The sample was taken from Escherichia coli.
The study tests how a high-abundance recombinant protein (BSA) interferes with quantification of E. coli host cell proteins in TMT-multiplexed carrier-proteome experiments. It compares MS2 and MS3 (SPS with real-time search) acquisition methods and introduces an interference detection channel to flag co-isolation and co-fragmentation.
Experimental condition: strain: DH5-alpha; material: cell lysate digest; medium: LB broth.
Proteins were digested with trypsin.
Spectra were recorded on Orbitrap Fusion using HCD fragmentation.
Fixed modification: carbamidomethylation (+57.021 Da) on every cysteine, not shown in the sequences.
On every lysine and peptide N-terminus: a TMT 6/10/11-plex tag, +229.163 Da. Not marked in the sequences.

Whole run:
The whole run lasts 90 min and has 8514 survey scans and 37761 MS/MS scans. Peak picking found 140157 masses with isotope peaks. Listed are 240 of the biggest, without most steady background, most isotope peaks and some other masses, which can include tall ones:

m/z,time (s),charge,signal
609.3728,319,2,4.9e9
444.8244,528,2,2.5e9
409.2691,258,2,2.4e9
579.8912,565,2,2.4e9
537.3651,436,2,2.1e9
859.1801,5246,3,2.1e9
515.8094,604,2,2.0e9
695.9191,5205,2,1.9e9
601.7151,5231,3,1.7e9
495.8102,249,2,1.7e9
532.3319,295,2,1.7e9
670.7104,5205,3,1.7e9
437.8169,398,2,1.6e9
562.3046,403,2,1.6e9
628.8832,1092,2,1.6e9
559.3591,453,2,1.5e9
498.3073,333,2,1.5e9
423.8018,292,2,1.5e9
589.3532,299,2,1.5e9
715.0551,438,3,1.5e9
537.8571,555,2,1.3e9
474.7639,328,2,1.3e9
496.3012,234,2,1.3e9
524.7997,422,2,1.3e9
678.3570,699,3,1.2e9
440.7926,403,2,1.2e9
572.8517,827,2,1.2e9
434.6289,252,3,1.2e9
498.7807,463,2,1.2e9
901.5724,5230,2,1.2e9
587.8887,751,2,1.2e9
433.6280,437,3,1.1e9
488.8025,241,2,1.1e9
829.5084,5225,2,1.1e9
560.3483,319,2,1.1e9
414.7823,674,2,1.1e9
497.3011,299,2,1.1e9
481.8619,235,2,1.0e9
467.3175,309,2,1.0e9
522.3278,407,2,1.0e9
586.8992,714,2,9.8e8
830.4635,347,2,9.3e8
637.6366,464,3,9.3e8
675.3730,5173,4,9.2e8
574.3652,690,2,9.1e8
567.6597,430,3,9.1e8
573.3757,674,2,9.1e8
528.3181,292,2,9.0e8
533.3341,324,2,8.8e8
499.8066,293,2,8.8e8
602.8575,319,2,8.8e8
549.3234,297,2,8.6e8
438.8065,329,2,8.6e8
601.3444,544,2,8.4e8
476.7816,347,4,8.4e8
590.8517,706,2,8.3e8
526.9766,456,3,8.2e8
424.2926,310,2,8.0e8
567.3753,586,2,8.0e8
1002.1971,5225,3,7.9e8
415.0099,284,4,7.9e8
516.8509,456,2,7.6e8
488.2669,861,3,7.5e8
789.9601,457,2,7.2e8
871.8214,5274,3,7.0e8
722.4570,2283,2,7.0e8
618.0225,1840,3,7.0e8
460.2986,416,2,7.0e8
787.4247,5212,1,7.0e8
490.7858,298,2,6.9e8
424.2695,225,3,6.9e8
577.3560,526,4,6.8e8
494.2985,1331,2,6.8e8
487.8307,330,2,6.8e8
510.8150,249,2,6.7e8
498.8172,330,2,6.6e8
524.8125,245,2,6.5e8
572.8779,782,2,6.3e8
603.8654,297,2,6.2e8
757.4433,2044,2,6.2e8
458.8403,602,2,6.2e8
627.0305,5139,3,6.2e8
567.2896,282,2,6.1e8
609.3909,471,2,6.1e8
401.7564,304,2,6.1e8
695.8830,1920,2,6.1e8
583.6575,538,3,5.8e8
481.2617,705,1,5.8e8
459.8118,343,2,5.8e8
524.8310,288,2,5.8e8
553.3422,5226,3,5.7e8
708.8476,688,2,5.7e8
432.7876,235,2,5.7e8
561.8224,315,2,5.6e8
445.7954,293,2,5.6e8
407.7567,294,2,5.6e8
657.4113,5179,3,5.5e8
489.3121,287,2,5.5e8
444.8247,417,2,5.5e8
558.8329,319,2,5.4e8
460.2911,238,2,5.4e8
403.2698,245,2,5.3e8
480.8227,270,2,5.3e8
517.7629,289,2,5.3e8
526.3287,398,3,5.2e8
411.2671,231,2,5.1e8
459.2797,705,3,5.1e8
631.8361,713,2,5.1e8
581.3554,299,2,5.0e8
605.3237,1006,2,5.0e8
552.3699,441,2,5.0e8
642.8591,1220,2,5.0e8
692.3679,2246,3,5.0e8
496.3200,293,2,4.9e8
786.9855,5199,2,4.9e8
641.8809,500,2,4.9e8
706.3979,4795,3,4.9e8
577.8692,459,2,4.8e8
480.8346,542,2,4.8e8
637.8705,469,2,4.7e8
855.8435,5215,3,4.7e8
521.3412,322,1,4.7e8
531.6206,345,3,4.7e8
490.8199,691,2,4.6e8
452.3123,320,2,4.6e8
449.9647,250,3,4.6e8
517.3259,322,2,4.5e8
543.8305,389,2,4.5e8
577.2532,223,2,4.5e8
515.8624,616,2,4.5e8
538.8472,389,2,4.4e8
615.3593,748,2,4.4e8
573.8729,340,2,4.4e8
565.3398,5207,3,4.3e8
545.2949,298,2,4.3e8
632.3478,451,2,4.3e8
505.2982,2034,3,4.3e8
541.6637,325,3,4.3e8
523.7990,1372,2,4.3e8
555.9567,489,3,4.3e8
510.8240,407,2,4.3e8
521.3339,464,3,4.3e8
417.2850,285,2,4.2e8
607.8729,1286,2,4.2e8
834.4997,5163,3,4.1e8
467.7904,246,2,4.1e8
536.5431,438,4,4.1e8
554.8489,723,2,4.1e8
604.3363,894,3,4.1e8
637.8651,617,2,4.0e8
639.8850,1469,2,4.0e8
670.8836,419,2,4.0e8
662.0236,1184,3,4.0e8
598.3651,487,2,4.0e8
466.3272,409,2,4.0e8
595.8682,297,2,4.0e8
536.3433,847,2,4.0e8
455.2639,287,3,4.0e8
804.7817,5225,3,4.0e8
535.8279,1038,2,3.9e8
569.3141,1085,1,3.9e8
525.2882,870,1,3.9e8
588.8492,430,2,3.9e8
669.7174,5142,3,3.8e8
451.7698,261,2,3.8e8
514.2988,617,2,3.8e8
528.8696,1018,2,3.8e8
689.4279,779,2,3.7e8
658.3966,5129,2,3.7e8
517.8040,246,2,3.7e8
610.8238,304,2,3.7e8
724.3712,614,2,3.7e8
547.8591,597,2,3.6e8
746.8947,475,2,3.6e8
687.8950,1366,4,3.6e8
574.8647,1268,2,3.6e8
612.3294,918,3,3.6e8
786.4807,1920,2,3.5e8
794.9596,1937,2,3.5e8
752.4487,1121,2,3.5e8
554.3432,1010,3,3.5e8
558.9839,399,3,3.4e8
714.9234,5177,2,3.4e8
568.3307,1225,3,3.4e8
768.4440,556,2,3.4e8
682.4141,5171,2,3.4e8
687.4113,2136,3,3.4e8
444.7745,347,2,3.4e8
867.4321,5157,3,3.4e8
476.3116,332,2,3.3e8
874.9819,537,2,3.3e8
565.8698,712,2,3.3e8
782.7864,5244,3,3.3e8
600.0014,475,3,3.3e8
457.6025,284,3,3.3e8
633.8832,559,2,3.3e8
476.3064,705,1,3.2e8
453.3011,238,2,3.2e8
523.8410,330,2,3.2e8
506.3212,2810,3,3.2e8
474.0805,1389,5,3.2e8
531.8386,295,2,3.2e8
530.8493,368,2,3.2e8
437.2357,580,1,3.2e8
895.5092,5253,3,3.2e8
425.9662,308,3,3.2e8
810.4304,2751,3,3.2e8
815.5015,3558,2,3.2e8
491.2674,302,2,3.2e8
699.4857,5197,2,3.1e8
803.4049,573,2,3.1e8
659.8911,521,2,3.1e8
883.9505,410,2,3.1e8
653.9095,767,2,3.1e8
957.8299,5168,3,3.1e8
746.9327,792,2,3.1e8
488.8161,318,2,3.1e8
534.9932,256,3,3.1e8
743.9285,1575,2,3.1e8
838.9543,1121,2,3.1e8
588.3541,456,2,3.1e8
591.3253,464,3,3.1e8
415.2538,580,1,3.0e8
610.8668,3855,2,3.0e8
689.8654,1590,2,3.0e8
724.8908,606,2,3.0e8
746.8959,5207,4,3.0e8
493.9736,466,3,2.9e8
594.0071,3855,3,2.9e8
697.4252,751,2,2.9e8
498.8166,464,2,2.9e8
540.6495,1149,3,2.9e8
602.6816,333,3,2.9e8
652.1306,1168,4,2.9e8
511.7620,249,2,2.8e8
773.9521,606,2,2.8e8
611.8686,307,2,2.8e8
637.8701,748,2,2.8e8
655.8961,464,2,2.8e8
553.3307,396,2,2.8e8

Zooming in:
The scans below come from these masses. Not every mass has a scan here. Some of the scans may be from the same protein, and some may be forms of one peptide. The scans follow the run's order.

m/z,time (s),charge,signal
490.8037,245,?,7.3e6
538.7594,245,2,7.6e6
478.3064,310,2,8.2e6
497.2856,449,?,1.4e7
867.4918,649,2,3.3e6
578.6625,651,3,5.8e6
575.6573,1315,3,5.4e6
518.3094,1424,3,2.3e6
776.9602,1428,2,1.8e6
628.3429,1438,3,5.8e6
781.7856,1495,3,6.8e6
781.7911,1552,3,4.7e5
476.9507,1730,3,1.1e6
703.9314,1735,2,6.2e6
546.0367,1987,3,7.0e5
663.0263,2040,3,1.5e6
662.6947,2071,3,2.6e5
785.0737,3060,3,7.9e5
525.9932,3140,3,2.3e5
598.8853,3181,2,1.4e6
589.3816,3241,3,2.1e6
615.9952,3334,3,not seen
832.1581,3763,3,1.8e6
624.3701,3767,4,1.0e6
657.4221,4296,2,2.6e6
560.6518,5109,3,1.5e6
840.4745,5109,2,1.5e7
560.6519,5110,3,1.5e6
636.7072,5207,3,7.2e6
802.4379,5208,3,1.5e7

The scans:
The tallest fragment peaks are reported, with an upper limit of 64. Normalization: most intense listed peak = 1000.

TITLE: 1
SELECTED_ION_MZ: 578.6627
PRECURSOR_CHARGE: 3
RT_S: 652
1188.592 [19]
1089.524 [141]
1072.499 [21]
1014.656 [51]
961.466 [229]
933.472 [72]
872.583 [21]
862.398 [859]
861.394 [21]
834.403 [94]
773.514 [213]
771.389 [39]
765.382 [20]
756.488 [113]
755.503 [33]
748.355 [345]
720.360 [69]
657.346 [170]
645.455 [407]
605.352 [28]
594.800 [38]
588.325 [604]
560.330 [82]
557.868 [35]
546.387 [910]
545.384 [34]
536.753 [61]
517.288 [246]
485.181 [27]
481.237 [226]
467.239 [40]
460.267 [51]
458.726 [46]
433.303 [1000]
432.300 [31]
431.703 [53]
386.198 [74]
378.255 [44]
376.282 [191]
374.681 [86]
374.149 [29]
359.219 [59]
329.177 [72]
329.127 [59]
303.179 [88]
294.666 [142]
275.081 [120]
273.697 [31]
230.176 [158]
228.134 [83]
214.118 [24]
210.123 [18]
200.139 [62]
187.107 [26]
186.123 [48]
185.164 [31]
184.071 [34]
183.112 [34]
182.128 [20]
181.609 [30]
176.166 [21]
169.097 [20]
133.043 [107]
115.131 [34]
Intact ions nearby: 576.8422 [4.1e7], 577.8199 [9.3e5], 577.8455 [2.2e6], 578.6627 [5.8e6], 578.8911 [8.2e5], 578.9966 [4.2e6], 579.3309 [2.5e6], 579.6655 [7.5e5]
Suggested sequence: ETGACNVQVIGK (confident)
From: RNA-binding protein YhbY (yhbY, P0AGK6)
Marked peaks: {"immonium C(cam)": 133.043, "y3++": 273.697, "b1": 359.219, "y1": 376.282, "y2": 433.303, "b2": 460.267, "b3": 517.288, "y3": 546.387, "a4": 560.330, "b4": 588.325, "y4": 645.455, "a5": 720.360, "b5": 748.355, "y5-NH3": 756.488, "y5": 773.514, "a6": 834.403, "b6": 862.398, "y6": 872.583, "a7": 933.472, "b7": 961.466, "b8-NH3": 1072.499, "b8": 1089.524, "b9": 1188.592}

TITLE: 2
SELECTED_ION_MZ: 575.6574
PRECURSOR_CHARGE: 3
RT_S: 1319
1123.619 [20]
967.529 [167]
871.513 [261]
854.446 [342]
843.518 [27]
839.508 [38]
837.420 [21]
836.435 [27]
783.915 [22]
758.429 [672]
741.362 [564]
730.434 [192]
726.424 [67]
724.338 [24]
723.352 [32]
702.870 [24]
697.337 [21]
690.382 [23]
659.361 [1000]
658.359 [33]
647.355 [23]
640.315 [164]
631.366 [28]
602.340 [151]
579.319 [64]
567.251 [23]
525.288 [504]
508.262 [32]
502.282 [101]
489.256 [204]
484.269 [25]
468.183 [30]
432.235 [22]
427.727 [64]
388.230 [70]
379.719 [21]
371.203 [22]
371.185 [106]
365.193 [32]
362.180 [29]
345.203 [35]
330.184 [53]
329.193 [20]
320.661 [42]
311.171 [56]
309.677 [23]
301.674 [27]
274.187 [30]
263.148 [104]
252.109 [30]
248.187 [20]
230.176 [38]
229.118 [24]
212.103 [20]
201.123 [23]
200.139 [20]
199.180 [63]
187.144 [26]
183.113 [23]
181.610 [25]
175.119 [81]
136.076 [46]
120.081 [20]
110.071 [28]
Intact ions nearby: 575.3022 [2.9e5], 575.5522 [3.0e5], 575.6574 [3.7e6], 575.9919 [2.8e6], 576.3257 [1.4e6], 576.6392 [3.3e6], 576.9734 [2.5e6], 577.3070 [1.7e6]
Suggested sequence: DSGLGVLITDHNVR (confident)
From: Lipopolysaccharide export system ATP-binding protein LptB (lptB, P0A9V3)
Marked peaks: {"immonium H": 110.071, "y1": 175.119, "internal HN": 252.109, "y4++": 263.148, "y2": 274.187, "y5++": 320.661, "y6-H2O++": 362.180, "y6++": 371.185, "y3-NH3": 371.203, "y3": 388.230, "y7++": 427.727, "internal TDHN": 468.183, "y8++": 484.269, "y4-NH3": 508.262, "y4": 525.288, "b4": 602.340, "y5": 640.315, "b5": 659.361, "y6-H2O": 723.352, "y6-NH3": 724.338, "y6": 741.362, "b6": 758.429, "y7-H2O": 836.435, "y7-NH3": 837.420, "a7": 843.518, "y7": 854.446, "b7": 871.513, "y8": 967.529, "y10": 1123.619}

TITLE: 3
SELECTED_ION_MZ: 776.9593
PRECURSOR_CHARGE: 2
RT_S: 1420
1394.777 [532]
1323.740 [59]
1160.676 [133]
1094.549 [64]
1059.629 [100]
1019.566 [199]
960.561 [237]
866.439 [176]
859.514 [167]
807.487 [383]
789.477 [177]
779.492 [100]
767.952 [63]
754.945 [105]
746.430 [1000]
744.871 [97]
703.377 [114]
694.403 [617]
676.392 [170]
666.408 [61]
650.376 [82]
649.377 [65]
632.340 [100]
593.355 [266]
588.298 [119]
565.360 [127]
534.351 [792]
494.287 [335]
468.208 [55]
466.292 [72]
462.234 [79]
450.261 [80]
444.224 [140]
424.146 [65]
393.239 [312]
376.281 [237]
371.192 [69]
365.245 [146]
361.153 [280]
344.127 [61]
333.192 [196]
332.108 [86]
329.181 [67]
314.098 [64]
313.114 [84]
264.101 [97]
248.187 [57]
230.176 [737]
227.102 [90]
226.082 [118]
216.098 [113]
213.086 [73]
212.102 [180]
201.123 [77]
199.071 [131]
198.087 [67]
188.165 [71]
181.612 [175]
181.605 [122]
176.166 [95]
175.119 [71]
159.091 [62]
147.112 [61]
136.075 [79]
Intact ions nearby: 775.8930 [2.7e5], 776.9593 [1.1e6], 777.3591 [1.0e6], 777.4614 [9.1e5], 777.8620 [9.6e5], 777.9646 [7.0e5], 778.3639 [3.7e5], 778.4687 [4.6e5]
Suggested sequence: YTVTLPDGTK (confident)
From: Protein YdgH (ydgH, P76177)
Marked peaks: {"immonium Y": 136.075, "internal TV": 201.123, "internal PD": 213.086, "a1": 365.245, "y1": 376.281, "b1": 393.239, "a2": 466.292, "b2": 494.287, "y3": 534.351, "a3": 565.360, "b3": 593.355, "y4-NH3": 632.340, "y4": 649.377, "a4": 666.408, "b4-H2O": 676.392, "b4": 694.403, "y5": 746.430, "parent-H2O++": 767.952, "a5": 779.492, "b5-H2O": 789.477, "b5": 807.487, "y6": 859.514, "y7": 960.561, "b7": 1019.566, "y8": 1059.629, "y9": 1160.676}

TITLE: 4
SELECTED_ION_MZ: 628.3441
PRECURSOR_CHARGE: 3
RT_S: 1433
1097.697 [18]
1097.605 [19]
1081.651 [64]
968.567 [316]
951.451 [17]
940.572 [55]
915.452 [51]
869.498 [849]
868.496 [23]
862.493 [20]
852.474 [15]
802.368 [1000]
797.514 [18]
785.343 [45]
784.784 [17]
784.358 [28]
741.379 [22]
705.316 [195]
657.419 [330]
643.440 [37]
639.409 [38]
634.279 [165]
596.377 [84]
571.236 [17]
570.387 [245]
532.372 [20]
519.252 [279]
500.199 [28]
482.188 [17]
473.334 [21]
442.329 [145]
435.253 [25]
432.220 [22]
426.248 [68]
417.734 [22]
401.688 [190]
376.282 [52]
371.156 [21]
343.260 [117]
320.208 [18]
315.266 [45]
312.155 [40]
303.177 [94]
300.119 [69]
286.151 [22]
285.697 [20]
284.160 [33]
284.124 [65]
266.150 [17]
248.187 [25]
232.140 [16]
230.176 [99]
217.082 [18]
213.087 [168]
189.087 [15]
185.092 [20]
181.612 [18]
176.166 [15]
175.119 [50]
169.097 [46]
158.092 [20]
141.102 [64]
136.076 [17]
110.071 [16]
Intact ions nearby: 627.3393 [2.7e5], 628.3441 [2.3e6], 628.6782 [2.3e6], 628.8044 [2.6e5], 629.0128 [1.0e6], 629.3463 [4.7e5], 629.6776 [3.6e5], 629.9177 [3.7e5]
Suggested sequence: IVQSPDVIPADSEAGR (confident)
From: Protein YdgH (ydgH, P76177)
Marked peaks: {"internal PA-CO": 141.102, "y1-NH3": 158.092, "internal PA": 169.097, "y1": 175.119, "internal SP": 185.092, "internal SE-CO": 189.087, "internal PD": 213.087, "internal SE": 217.082, "y2": 232.140, "internal PAD": 284.124, "y3-NH3": 286.151, "internal SPD": 300.119, "y3": 303.177, "internal PDV": 312.155, "internal PADS": 371.156, "y8++": 401.688, "y4": 432.220, "internal PADSE": 500.199, "y5": 519.252, "internal PADSEA": 571.236, "y6": 634.279, "b4-H2O": 639.409, "b4": 657.419, "y7": 705.316, "y8-H2O": 784.358, "y8-NH3": 785.343, "y8": 802.368, "b6-NH3": 852.474, "b6": 869.498, "y9": 915.452, "a7": 940.572, "b7": 968.567, "b8": 1081.651}

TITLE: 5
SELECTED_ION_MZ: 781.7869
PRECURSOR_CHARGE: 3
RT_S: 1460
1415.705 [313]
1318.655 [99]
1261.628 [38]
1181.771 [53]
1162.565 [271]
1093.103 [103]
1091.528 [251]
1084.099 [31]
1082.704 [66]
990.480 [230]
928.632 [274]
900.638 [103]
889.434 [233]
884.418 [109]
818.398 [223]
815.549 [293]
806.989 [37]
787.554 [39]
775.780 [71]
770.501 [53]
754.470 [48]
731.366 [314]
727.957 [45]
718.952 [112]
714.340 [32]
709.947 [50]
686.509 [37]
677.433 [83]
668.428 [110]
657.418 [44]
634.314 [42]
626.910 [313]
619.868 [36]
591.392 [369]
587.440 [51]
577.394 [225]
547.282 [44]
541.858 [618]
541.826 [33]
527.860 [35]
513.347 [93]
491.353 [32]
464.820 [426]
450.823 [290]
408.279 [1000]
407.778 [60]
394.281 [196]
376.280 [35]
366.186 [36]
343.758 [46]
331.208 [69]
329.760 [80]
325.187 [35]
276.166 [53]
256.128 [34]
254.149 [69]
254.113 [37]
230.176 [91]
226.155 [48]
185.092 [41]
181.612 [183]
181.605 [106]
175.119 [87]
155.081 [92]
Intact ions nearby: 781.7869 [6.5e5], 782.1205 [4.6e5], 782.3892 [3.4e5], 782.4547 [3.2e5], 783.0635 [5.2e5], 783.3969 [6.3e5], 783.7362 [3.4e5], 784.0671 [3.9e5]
Suggested sequence: KVEIPGVATTASPSSEVGR (confident)
From: Protein YdgH (ydgH, P76177)
Marked peaks: {"internal PG": 155.081, "y1": 175.119, "internal SP": 185.092, "internal PGV": 254.149, "internal ASP": 256.128, "internal PGVA": 325.187, "y3": 331.208, "b2++": 343.758, "y7++": 366.186, "b3++": 408.279, "b4++": 464.820, "b5++": 513.347, "b6++": 541.858, "y5": 547.282, "b1": 587.440, "b7++": 591.392, "b8++": 626.910, "y6": 634.314, "b9-H2O++": 668.428, "b9++": 677.433, "b2": 686.509, "y7-NH3": 714.340, "b10-H2O++": 718.952, "b10++": 727.957, "y7": 731.366, "b11-H2O++": 754.470, "parent-H2O+++": 775.780, "a3": 787.554, "b12++": 806.989, "b3": 815.549, "y8": 818.398, "y9": 889.434, "b4": 928.632, "y10": 990.480, "b6": 1082.704, "y11": 1091.528, "y12": 1162.565, "b7": 1181.771, "y13": 1261.628, "y14": 1318.655, "y15": 1415.705}

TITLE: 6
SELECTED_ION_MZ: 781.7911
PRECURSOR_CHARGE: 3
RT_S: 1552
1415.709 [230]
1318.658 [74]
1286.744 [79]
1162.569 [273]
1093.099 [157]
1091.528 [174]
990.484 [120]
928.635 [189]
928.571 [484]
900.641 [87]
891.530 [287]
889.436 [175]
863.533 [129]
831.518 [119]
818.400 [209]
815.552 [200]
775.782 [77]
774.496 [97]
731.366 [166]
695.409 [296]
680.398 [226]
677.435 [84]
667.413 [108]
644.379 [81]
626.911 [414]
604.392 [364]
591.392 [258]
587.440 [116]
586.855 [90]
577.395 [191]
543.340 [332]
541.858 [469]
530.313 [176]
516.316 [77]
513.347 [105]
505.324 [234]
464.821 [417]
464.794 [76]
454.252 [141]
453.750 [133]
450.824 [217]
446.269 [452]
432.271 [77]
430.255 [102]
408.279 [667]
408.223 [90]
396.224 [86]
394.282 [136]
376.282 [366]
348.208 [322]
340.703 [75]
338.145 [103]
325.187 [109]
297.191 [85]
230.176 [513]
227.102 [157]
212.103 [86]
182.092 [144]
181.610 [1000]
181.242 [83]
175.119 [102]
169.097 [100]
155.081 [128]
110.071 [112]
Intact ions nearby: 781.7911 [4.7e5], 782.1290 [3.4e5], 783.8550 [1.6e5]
The same precursor as scan 5, but 2 min later. The peaks in common include scan 5's y7, y8, y9, y10, y11, y12, y14 and y15.
Suggested sequence: KVEIPGVATTASPSSEVGR (confident)
From: Protein YdgH (ydgH, P76177)
Marked peaks: {"y1": 175.119, "internal PGVA": 325.187, "b3++": 408.279, "b4++": 464.821, "b5++": 513.347, "b6++": 541.858, "b7++": 591.392, "b8++": 626.911, "b9++": 677.435, "y7": 731.366, "parent-H2O+++": 775.782, "b3": 815.552, "y8": 818.400, "y9": 889.436, "b4": 928.635, "y10": 990.484, "y11": 1091.528, "y12": 1162.569, "y14": 1318.658, "y15": 1415.709}

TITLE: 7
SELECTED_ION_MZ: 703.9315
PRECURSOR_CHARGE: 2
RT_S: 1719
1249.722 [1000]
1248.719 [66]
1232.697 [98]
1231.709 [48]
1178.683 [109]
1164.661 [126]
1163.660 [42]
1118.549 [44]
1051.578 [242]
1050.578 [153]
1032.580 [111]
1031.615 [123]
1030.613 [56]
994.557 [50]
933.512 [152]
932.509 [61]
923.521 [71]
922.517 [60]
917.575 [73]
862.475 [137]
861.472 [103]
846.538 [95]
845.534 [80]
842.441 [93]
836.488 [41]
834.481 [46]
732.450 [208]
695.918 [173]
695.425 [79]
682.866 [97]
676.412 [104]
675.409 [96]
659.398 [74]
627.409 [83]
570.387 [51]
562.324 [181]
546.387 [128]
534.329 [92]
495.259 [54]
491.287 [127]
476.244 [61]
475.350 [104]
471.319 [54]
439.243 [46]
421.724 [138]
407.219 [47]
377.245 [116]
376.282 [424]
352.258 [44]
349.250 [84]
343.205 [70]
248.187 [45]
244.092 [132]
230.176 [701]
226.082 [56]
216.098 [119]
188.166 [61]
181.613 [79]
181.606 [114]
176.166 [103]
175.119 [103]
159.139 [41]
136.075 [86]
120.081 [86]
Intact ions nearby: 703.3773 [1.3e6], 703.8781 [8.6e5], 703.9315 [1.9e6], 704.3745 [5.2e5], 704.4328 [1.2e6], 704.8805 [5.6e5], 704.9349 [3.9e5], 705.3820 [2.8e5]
Suggested sequence: FNAIGEAVK (confident)
From: Protein YdgH (ydgH, P76177)
Marked peaks: {"immonium F": 120.081, "a1": 349.250, "y1": 376.282, "b1": 377.245, "y2": 475.350, "b2": 491.287, "a3": 534.329, "y3": 546.387, "b3": 562.324, "b4": 675.409, "parent-NH3++": 695.425, "y5": 732.450, "y6": 845.534, "b6": 861.472, "b7": 932.509, "y8": 1030.613}

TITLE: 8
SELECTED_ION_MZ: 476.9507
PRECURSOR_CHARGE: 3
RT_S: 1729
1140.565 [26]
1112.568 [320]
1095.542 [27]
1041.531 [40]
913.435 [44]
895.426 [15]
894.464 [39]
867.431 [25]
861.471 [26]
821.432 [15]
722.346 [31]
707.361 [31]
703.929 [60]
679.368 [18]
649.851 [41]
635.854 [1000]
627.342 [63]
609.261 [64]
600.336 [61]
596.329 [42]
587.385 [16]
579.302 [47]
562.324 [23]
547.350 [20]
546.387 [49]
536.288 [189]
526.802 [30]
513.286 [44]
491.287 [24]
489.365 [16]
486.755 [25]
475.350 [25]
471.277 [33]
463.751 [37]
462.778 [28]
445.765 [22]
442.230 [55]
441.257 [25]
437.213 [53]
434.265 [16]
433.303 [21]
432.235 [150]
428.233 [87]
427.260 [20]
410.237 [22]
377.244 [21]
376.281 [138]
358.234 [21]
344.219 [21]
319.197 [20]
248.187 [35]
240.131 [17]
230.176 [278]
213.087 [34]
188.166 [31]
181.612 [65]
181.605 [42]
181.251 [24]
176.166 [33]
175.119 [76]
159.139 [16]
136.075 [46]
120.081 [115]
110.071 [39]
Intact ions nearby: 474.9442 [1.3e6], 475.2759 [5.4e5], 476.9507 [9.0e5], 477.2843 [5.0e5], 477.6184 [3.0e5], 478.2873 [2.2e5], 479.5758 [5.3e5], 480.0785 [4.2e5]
Suggested sequence: FNAIGEAVK with a sodium ion in place of a proton (+21.982 Da); the site is not settled (tentative)
From: Protein YdgH (ydgH, P76177), if the peptide is right
Marked peaks: {"immonium F": 120.081, "y1": 376.281, "b1": 377.244, "y6++": 434.265, "parent-NH3+++": 471.277, "y2": 475.350, "b2": 491.287, "y8++": 526.802, "y3": 546.387, "b3": 562.324}

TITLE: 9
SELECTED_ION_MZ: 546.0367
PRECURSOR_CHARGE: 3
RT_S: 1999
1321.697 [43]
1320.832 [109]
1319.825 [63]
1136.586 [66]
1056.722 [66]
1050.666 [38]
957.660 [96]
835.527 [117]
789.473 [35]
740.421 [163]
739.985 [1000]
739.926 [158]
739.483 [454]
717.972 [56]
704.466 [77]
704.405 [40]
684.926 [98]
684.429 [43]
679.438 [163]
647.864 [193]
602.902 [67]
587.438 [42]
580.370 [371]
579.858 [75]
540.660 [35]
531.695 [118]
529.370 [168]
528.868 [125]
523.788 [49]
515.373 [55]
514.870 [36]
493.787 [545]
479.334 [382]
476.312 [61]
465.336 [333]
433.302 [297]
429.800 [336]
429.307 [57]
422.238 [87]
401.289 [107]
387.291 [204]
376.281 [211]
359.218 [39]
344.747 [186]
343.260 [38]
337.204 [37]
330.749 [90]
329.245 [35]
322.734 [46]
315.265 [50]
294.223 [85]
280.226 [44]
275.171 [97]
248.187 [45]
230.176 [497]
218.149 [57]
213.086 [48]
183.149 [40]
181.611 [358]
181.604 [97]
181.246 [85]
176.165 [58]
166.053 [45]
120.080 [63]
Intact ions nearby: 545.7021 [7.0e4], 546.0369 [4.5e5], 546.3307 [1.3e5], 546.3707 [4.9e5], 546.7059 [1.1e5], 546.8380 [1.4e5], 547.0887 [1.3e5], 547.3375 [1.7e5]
Suggested sequence: KTIGVVFGK (confident)
From: Trifunctional NAD biosynthesis/regulator protein NadR (nadR, P27278)
Marked peaks: {"immonium F": 120.080, "b1++": 294.223, "b2++": 344.747, "y1": 376.281, "b3++": 401.289, "b4++": 429.800, "y2": 433.302, "b5++": 479.334, "b6++": 528.868, "y3": 580.370, "b1": 587.438, "y4": 679.438, "y6": 835.527, "b5": 957.660, "b6": 1056.722}

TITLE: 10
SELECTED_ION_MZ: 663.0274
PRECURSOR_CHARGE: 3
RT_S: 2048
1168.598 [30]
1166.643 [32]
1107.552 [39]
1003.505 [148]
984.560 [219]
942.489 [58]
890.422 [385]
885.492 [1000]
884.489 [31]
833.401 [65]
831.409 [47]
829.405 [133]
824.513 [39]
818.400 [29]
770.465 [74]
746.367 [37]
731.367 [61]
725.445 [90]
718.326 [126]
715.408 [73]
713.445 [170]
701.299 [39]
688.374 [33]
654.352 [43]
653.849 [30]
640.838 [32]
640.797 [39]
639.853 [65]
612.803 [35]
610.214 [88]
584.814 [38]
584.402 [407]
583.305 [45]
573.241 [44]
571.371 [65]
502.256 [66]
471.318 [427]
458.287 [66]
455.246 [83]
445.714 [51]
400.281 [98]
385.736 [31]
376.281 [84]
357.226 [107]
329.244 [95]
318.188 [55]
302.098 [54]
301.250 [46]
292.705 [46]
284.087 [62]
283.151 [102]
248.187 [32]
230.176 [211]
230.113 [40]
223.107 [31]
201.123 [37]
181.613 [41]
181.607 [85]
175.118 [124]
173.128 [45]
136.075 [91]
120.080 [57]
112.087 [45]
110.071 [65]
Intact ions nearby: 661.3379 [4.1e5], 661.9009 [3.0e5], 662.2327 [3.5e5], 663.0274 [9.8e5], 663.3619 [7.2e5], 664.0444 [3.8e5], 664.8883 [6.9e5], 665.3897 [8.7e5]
Suggested sequence: VEIPGVATTASPSSEVGR isolated at M+1 (tentative)
From: Protein YdgH (ydgH, P76177), if the peptide is right
Marked peaks: {"immonium R-NH3": 112.087, "y1": 175.118, "a1": 301.250, "b1": 329.244, "b2": 458.287, "b3": 571.371, "b5": 725.445, "y7": 731.367, "y8": 818.400, "b6": 824.513}

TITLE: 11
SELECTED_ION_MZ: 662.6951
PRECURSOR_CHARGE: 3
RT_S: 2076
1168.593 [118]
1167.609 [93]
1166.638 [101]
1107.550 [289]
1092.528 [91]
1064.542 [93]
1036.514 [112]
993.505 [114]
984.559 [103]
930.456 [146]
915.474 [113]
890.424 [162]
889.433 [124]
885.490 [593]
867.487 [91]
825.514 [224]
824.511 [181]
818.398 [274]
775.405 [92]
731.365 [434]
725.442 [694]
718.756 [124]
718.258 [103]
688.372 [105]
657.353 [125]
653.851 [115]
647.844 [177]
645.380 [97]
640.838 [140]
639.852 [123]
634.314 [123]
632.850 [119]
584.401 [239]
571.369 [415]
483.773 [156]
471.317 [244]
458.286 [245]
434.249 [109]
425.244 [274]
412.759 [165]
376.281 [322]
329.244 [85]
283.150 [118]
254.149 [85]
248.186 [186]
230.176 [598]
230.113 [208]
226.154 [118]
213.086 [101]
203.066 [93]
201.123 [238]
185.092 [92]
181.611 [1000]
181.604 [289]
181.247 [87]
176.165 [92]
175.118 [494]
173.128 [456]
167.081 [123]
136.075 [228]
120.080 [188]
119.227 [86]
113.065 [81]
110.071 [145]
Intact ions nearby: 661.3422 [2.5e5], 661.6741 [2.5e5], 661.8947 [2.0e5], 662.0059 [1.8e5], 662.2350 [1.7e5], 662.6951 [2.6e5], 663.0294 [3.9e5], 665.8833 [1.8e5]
Against scan 5, this peptide measures about 357.28 Da lighter. The peaks in common include scan 5's y1, y6, y7, y8 and y9. Shifted by that mass: that scan's b4 to 571.369 (b3 here), b6 to 725.442 (b5 here), b7 to 824.511 (b6 here).
Suggested sequence: VEIPGVATTASPSSEVGR (confident)
From: Protein YdgH (ydgH, P76177)
Marked peaks: {"y1": 175.118, "internal PGV": 254.149, "b1": 329.244, "b2": 458.286, "b3": 571.369, "y6": 634.314, "b5": 725.442, "y7": 731.365, "y8": 818.398, "b6": 824.511, "y9": 889.433}

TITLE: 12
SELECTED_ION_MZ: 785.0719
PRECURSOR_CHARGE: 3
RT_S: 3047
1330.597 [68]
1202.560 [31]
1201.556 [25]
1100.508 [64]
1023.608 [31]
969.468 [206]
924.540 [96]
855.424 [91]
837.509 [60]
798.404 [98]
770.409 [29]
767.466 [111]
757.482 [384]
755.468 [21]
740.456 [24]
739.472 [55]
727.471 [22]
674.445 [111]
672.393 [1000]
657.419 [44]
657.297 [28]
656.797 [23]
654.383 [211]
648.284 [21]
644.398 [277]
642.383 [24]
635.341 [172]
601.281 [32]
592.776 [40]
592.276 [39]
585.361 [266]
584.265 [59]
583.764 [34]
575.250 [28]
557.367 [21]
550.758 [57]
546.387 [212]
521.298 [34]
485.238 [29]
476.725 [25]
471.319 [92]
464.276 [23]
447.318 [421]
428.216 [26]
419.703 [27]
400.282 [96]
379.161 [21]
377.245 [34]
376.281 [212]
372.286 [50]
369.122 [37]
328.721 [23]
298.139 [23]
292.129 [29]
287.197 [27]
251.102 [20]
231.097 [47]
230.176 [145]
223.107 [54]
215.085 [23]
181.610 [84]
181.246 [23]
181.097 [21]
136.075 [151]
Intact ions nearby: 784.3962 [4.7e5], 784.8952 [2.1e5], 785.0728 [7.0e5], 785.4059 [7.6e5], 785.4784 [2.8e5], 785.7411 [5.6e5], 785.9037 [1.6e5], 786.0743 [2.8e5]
Suggested sequence: FSGNYGNMTEVSYQVAK (confident)
From: Protein YdgH (ydgH, P76177)
Marked peaks: {"immonium Y": 136.075, "y1": 376.281, "b1": 377.245, "internal SYQ": 379.161, "y2": 447.318, "b2": 464.276, "b3": 521.298, "y3": 546.387, "b4": 635.341, "y4-NH3": 657.419, "y4": 674.445, "a5": 770.409, "b5": 798.404, "y5": 837.509, "b6": 855.424, "y6": 924.540, "b7": 969.468, "y7": 1023.608, "b8": 1100.508, "b9": 1201.556, "b9 iso1": 1202.560, "b10": 1330.597}

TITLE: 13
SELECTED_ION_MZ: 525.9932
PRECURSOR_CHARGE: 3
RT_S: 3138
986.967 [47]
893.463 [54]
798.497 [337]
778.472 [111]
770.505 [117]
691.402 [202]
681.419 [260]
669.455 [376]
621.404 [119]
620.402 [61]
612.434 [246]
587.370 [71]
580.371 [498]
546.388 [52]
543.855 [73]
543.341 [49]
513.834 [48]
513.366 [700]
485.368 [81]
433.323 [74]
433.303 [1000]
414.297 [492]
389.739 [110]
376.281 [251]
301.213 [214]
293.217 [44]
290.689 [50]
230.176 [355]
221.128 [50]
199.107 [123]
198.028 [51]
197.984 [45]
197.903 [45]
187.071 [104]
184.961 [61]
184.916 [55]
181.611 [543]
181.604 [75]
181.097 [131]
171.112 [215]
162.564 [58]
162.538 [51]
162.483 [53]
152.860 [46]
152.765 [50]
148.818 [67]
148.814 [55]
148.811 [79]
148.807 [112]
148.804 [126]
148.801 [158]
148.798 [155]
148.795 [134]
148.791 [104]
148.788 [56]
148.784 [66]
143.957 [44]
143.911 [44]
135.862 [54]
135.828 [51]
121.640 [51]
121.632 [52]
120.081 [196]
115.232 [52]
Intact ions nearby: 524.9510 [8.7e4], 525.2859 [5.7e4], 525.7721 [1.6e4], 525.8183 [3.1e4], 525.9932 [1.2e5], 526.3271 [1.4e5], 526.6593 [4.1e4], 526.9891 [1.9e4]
Suggested sequence: ALVVGEPTFGK (confident)
From: Tail-specific protease (prc, P23865)
Marked peaks: {"immonium F": 120.081, "internal GE": 187.071, "y3++": 290.689, "b1": 301.213, "y1": 376.281, "y5++": 389.739, "b2": 414.297, "y2": 433.303, "a3": 485.368, "b3": 513.366, "y3": 580.371, "b4": 612.434, "b5": 669.455, "y4": 681.419, "a6": 770.505, "y5": 778.472, "b6": 798.497}

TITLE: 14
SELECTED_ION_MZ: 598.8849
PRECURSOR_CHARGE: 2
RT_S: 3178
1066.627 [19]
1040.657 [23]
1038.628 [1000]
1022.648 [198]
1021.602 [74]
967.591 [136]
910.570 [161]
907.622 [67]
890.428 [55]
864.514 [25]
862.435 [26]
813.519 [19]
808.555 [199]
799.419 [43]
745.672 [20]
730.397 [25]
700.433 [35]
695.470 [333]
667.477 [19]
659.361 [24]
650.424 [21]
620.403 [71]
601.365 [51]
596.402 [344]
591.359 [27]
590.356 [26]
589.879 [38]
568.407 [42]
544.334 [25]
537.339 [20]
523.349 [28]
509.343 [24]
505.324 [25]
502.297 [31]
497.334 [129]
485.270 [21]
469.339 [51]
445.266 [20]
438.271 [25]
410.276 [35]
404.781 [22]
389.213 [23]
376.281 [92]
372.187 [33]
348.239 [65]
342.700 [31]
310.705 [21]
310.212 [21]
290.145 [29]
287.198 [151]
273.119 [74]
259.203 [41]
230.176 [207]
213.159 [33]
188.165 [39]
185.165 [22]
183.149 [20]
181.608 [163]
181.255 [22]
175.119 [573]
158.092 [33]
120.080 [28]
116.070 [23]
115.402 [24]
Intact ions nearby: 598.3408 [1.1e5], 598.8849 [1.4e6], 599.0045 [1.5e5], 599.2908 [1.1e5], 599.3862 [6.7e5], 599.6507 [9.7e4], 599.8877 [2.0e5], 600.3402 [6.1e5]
Suggested sequence: GPLVVLVDR (confident)
From: Tail-specific protease (prc, P23865)
Marked peaks: {"y1-NH3": 158.092, "y1": 175.119, "internal LV-CO": 185.165, "internal LV": 213.159, "y2-NH3": 273.119, "y2": 290.145, "internal PLV": 310.212, "y3-NH3": 372.187, "y3": 389.213, "a3": 469.339, "y4-NH3": 485.270, "b3": 497.334, "y4": 502.297, "parent-H2O++": 589.879, "b4": 596.402, "y5": 601.365, "b5": 695.470, "y6": 700.433, "b6": 808.555, "y7": 813.519, "b7": 907.622, "y8": 910.570, "b8": 1022.648}

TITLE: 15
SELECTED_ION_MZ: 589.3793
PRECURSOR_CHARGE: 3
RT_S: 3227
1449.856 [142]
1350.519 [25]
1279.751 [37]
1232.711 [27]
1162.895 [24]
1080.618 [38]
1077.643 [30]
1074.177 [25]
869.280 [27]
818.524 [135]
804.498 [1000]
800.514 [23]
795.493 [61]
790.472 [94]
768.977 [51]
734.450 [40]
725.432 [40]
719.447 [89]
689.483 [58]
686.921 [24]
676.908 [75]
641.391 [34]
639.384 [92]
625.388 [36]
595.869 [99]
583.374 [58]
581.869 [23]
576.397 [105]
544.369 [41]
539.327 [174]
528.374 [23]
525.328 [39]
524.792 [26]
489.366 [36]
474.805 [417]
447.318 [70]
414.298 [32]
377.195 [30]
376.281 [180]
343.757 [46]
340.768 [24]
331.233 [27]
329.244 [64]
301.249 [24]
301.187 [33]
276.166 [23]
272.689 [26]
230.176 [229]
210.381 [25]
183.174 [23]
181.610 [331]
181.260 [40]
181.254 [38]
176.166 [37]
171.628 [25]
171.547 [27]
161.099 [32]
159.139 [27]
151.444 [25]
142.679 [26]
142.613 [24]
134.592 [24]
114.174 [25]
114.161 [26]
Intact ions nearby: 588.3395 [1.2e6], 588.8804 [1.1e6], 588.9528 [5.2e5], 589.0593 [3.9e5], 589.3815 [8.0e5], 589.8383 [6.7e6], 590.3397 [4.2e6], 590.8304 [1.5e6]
Suggested sequence: VKFDELSLK (confident)
From: Tail-specific protease (prc, P23865)
Marked peaks: {"a1": 301.249, "b1": 329.244, "b2++": 343.757, "y1": 376.281, "b4++": 474.805, "y2": 489.366, "b5++": 539.327, "y3": 576.397, "parent-H2O+++": 583.374, "b6++": 595.869, "b7++": 639.384, "b8-H2O++": 686.921, "y4": 689.483, "y8++": 719.447, "y5-H2O": 800.514, "y5": 818.524, "b5": 1077.643, "y7": 1080.618}

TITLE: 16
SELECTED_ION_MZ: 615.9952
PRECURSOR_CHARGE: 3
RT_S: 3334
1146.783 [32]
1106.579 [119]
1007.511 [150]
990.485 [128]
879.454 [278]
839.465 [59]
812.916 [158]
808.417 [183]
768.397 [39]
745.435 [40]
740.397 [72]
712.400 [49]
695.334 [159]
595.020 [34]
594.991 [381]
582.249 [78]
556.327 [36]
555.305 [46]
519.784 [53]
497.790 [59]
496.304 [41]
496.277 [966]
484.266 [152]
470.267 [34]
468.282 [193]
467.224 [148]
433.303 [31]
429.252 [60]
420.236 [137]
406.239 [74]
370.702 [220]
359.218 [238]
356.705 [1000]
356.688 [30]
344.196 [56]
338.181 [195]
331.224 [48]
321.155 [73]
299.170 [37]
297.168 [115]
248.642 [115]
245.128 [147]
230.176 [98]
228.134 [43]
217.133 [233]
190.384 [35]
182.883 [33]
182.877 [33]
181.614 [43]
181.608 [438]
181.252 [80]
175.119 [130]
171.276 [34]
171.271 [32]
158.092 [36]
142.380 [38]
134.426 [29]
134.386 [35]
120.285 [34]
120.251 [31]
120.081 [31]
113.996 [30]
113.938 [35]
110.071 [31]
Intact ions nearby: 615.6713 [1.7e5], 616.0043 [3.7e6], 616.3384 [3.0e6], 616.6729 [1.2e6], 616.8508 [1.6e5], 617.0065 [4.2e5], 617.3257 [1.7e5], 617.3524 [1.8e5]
Suggested sequence: EHPFVQALIDEYR (confident)
From: Trifunctional NAD biosynthesis/regulator protein NadR (nadR, P27278)
Marked peaks: {"immonium H": 110.071, "immonium F": 120.081, "y1-NH3": 158.092, "y1": 175.119, "internal PF-CO": 217.133, "internal VQ": 228.134, "internal PF": 245.128, "b2++": 248.642, "b3++": 297.168, "internal VQA": 299.170, "y2-NH3": 321.155, "a1": 331.224, "y2": 338.181, "internal PFV": 344.196, "b1": 359.218, "b4++": 370.702, "b5++": 420.236, "y3": 467.224, "a2": 468.282, "b6++": 484.266, "b2": 496.277, "b7++": 519.784, "y4": 582.249, "y5": 695.334, "a4": 712.400, "b4": 740.397, "y6": 808.417, "b5": 839.465, "y7": 879.454, "y8-NH3": 990.485, "y8": 1007.511, "y9": 1106.579}

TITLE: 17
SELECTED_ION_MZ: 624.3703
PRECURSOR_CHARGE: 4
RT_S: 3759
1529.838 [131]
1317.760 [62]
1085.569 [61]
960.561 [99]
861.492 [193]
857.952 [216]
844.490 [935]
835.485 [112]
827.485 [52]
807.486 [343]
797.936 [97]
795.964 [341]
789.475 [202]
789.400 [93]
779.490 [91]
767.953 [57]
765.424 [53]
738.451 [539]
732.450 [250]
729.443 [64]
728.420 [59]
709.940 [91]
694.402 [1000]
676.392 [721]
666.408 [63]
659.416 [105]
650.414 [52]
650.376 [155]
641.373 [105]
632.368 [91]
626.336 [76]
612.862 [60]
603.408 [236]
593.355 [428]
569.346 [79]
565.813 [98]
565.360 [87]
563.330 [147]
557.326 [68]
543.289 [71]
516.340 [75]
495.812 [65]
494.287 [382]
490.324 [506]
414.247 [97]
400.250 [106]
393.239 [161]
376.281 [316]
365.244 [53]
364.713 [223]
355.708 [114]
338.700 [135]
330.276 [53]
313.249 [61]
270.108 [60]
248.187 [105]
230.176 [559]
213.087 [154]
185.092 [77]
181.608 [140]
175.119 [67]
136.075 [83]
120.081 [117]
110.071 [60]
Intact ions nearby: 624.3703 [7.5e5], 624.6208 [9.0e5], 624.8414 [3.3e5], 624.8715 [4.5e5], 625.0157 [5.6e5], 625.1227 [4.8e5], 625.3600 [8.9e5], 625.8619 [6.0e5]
Against scan 3, this peptide measures about 941.55 Da heavier. Shared peaks include that scan's b1, b2, b3, b4, b5 and y1.
Suggested sequence: YTVTLPDGTKVEELNK (confident)
From: Protein YdgH (ydgH, P76177)
Marked peaks: {"immonium Y": 136.075, "internal PD-CO": 185.092, "internal PD": 213.087, "internal PDG": 270.108, "a1": 365.244, "y1": 376.281, "b1": 393.239, "y2": 490.324, "b2": 494.287, "internal GTK": 516.340, "y11+++": 563.330, "a3": 565.360, "b3": 593.355, "y3": 603.408, "y7-H2O++": 650.414, "y7++": 659.416, "a4": 666.408, "b4-H2O": 676.392, "b4": 694.402, "y8++": 709.940, "internal PDGTK": 728.420, "y9-H2O++": 729.443, "y4": 732.450, "y9++": 738.451, "b10++": 767.953, "a5": 779.490, "b5-H2O": 789.475, "y10++": 795.964, "b5": 807.486, "internal PDGTKV": 827.485, "y11-H2O++": 835.485, "y11++": 844.490, "y5": 861.492, "y6": 960.561}

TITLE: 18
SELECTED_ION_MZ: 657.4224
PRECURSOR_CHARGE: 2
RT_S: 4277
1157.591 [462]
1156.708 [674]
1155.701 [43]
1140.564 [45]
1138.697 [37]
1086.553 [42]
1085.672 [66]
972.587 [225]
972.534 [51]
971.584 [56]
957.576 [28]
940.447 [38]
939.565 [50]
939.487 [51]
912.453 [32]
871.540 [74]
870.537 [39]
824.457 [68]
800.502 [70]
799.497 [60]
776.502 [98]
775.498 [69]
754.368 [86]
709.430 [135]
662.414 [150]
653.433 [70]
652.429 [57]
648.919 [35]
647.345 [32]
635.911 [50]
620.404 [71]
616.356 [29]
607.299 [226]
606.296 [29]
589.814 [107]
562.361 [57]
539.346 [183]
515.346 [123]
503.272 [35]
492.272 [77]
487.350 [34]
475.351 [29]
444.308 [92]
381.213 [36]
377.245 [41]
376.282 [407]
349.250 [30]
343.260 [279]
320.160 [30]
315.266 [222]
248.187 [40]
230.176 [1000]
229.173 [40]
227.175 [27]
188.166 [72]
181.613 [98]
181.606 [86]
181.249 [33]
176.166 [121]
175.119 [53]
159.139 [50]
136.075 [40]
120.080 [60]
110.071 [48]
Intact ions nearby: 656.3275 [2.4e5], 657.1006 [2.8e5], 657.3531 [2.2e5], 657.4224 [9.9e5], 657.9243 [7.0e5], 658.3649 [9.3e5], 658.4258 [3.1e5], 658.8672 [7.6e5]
Suggested sequence: ITAFIYK (confident)
From: Protein YdgH (ydgH, P76177)
Marked peaks: {"immonium F": 120.080, "immonium Y": 136.075, "a1": 315.266, "b1": 343.260, "y1": 376.282, "b2": 444.308, "a3": 487.350, "b3": 515.346, "y2": 539.346, "parent-NH3++": 648.919, "y3": 652.429, "b4": 662.414, "b5": 775.498, "y4": 799.497, "y5": 870.537, "y6": 971.584}

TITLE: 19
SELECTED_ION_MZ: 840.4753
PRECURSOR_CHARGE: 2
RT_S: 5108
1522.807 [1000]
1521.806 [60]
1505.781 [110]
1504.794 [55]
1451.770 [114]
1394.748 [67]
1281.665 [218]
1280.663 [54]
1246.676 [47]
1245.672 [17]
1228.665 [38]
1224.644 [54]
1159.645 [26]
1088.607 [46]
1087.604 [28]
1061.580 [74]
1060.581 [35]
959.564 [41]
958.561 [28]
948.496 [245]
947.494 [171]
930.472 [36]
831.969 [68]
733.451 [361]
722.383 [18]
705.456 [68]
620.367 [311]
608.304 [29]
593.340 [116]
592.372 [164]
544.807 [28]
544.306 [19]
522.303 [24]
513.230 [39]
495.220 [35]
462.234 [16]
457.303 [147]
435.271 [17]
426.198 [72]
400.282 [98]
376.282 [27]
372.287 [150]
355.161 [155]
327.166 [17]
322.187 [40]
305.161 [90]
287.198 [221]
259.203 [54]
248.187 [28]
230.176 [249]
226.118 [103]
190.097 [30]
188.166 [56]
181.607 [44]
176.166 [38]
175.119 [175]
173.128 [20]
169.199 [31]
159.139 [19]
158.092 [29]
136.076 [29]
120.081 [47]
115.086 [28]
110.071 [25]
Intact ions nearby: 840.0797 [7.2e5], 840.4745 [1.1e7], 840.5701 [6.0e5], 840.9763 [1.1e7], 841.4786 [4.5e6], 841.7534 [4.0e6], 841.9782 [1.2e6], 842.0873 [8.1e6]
Suggested sequence: GIGYLPQEASIFR (confident)
From: Lipopolysaccharide export system ATP-binding protein LptB (lptB, P0A9V3)
Marked peaks: {"immonium F": 120.081, "immonium Y": 136.076, "y1-NH3": 158.092, "y1": 175.119, "y2-NH3": 305.161, "y2": 322.187, "internal PQE": 355.161, "a2": 372.287, "b2": 400.282, "internal PQEA": 426.198, "y3": 435.271, "b3": 457.303, "internal PQEAS": 513.230, "y4": 522.303, "y5": 593.340, "b4": 620.367, "y6": 722.383, "b5": 733.451, "parent-NH3++": 831.969, "y8-NH3": 930.472, "y8": 947.494, "b7": 958.561, "y9": 1060.581, "b8": 1087.604, "b10": 1245.672, "y11": 1280.663}

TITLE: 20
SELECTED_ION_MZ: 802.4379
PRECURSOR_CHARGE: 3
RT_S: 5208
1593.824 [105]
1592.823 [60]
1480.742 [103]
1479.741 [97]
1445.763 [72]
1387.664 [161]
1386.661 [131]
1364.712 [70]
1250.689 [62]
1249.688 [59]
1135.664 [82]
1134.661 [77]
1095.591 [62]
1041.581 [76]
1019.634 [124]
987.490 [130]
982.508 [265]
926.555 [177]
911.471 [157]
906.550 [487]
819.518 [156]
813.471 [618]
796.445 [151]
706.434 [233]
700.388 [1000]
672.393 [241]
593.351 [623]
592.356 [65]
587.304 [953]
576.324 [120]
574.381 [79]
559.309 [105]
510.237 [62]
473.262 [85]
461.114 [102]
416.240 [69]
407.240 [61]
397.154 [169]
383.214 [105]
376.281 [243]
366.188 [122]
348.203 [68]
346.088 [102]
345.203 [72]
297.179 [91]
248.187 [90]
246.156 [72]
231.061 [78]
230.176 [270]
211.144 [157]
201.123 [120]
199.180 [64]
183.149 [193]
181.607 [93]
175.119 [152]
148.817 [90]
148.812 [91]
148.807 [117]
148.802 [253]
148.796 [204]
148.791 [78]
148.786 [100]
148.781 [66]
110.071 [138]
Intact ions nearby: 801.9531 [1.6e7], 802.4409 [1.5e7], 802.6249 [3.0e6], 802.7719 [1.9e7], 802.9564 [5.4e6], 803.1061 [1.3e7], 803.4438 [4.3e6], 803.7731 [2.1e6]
Suggested sequence: DAGNIIIDDDDISLLPLHAR (confident)
From: Lipopolysaccharide export system ATP-binding protein LptB (lptB, P0A9V3)
Marked peaks: {"immonium H": 110.071, "y1": 175.119, "internal LP-CO": 183.149, "internal IS": 201.123, "internal LP": 211.144, "internal DD": 231.061, "y2": 246.156, "y5++": 297.179, "internal DDD": 346.088, "internal PLH": 348.203, "y3-NH3": 366.188, "y3": 383.214, "internal DDDD": 461.114, "y5-NH3": 576.324, "y5": 593.351, "b5": 700.388, "y6": 706.434, "b6": 813.471, "y7": 819.518, "y8": 906.550, "b7": 926.555, "y9": 1019.634, "b8": 1041.581, "y10": 1134.661, "y10 iso1": 1135.664, "y11": 1249.688, "y11 iso1": 1250.689, "y12": 1364.712, "b11": 1386.661, "b11 iso1": 1387.664, "y13": 1479.741, "y13 iso1": 1480.742, "y14": 1592.823, "y14 iso1": 1593.824}

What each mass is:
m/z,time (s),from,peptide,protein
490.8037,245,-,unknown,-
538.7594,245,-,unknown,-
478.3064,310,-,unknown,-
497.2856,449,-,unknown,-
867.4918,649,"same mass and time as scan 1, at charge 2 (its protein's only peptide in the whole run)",ETGACNVQVIGK,yhbY (rests on one peptide)
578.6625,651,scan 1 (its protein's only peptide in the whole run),ETGACNVQVIGK,yhbY (rests on one peptide)
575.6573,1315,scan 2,DSGLGVLITDHNVR,lptB
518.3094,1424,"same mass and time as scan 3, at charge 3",YTVTLPDGTK,ydgH
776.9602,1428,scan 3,YTVTLPDGTK,ydgH
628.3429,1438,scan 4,IVQSPDVIPADSEAGR,ydgH
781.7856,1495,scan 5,KVEIPGVATTASPSSEVGR,ydgH
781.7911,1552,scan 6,KVEIPGVATTASPSSEVGR,ydgH
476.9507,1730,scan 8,FNAIGEAVK + a sodium ion in place of a proton (+21.982 Da) (site open) (only a guess),"ydgH, if the peptide is right"
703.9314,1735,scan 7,FNAIGEAVK,ydgH
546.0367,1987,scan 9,KTIGVVFGK,nadR
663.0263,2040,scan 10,VEIPGVATTASPSSEVGR isolated at M+1 (uncertain),"ydgH, if the peptide is right"
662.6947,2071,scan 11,VEIPGVATTASPSSEVGR,ydgH
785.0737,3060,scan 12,FSGNYGNMTEVSYQVAK,ydgH
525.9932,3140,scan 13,ALVVGEPTFGK,prc
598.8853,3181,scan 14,GPLVVLVDR,prc
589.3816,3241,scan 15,VKFDELSLK,prc
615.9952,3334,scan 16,EHPFVQALIDEYR,nadR
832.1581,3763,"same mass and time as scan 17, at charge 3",YTVTLPDGTKVEELNK,ydgH
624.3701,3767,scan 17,YTVTLPDGTKVEELNK,ydgH
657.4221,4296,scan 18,ITAFIYK,ydgH
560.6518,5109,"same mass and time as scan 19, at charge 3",GIGYLPQEASIFR,lptB
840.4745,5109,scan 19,GIGYLPQEASIFR,lptB
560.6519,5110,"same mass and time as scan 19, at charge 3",GIGYLPQEASIFR,lptB
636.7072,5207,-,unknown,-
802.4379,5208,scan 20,DAGNIIIDDDDISLLPLHAR,lptB

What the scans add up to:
- Scans 2, 19 and 20: 3 peptides of Lipopolysaccharide export system ATP-binding protein LptB (lptB, P0A9V3). These scans cover residues 56-75, 79-91 and 185-198 of its 241 residues.
- Scans 3, 4, 5, 6, 7, 11, 12, 17 and 18: 8 peptides of Protein YdgH (ydgH, P76177). These scans cover residues 46-54, 168-174, 181-196, 208-226, 238-253 and 267-283 of its 314 residues. Scans 8 and 10 may belong here too.
- Scans 9 and 16: 2 peptides of Trifunctional NAD biosynthesis/regulator protein NadR (nadR, P27278). These scans cover residues 64-72 and 326-338 of its 410 residues.
- Scans 13, 14 and 15: 3 peptides of Tail-specific protease (prc, P23865). These scans cover residues 170-178, 440-448 and 467-477 of its 682 residues.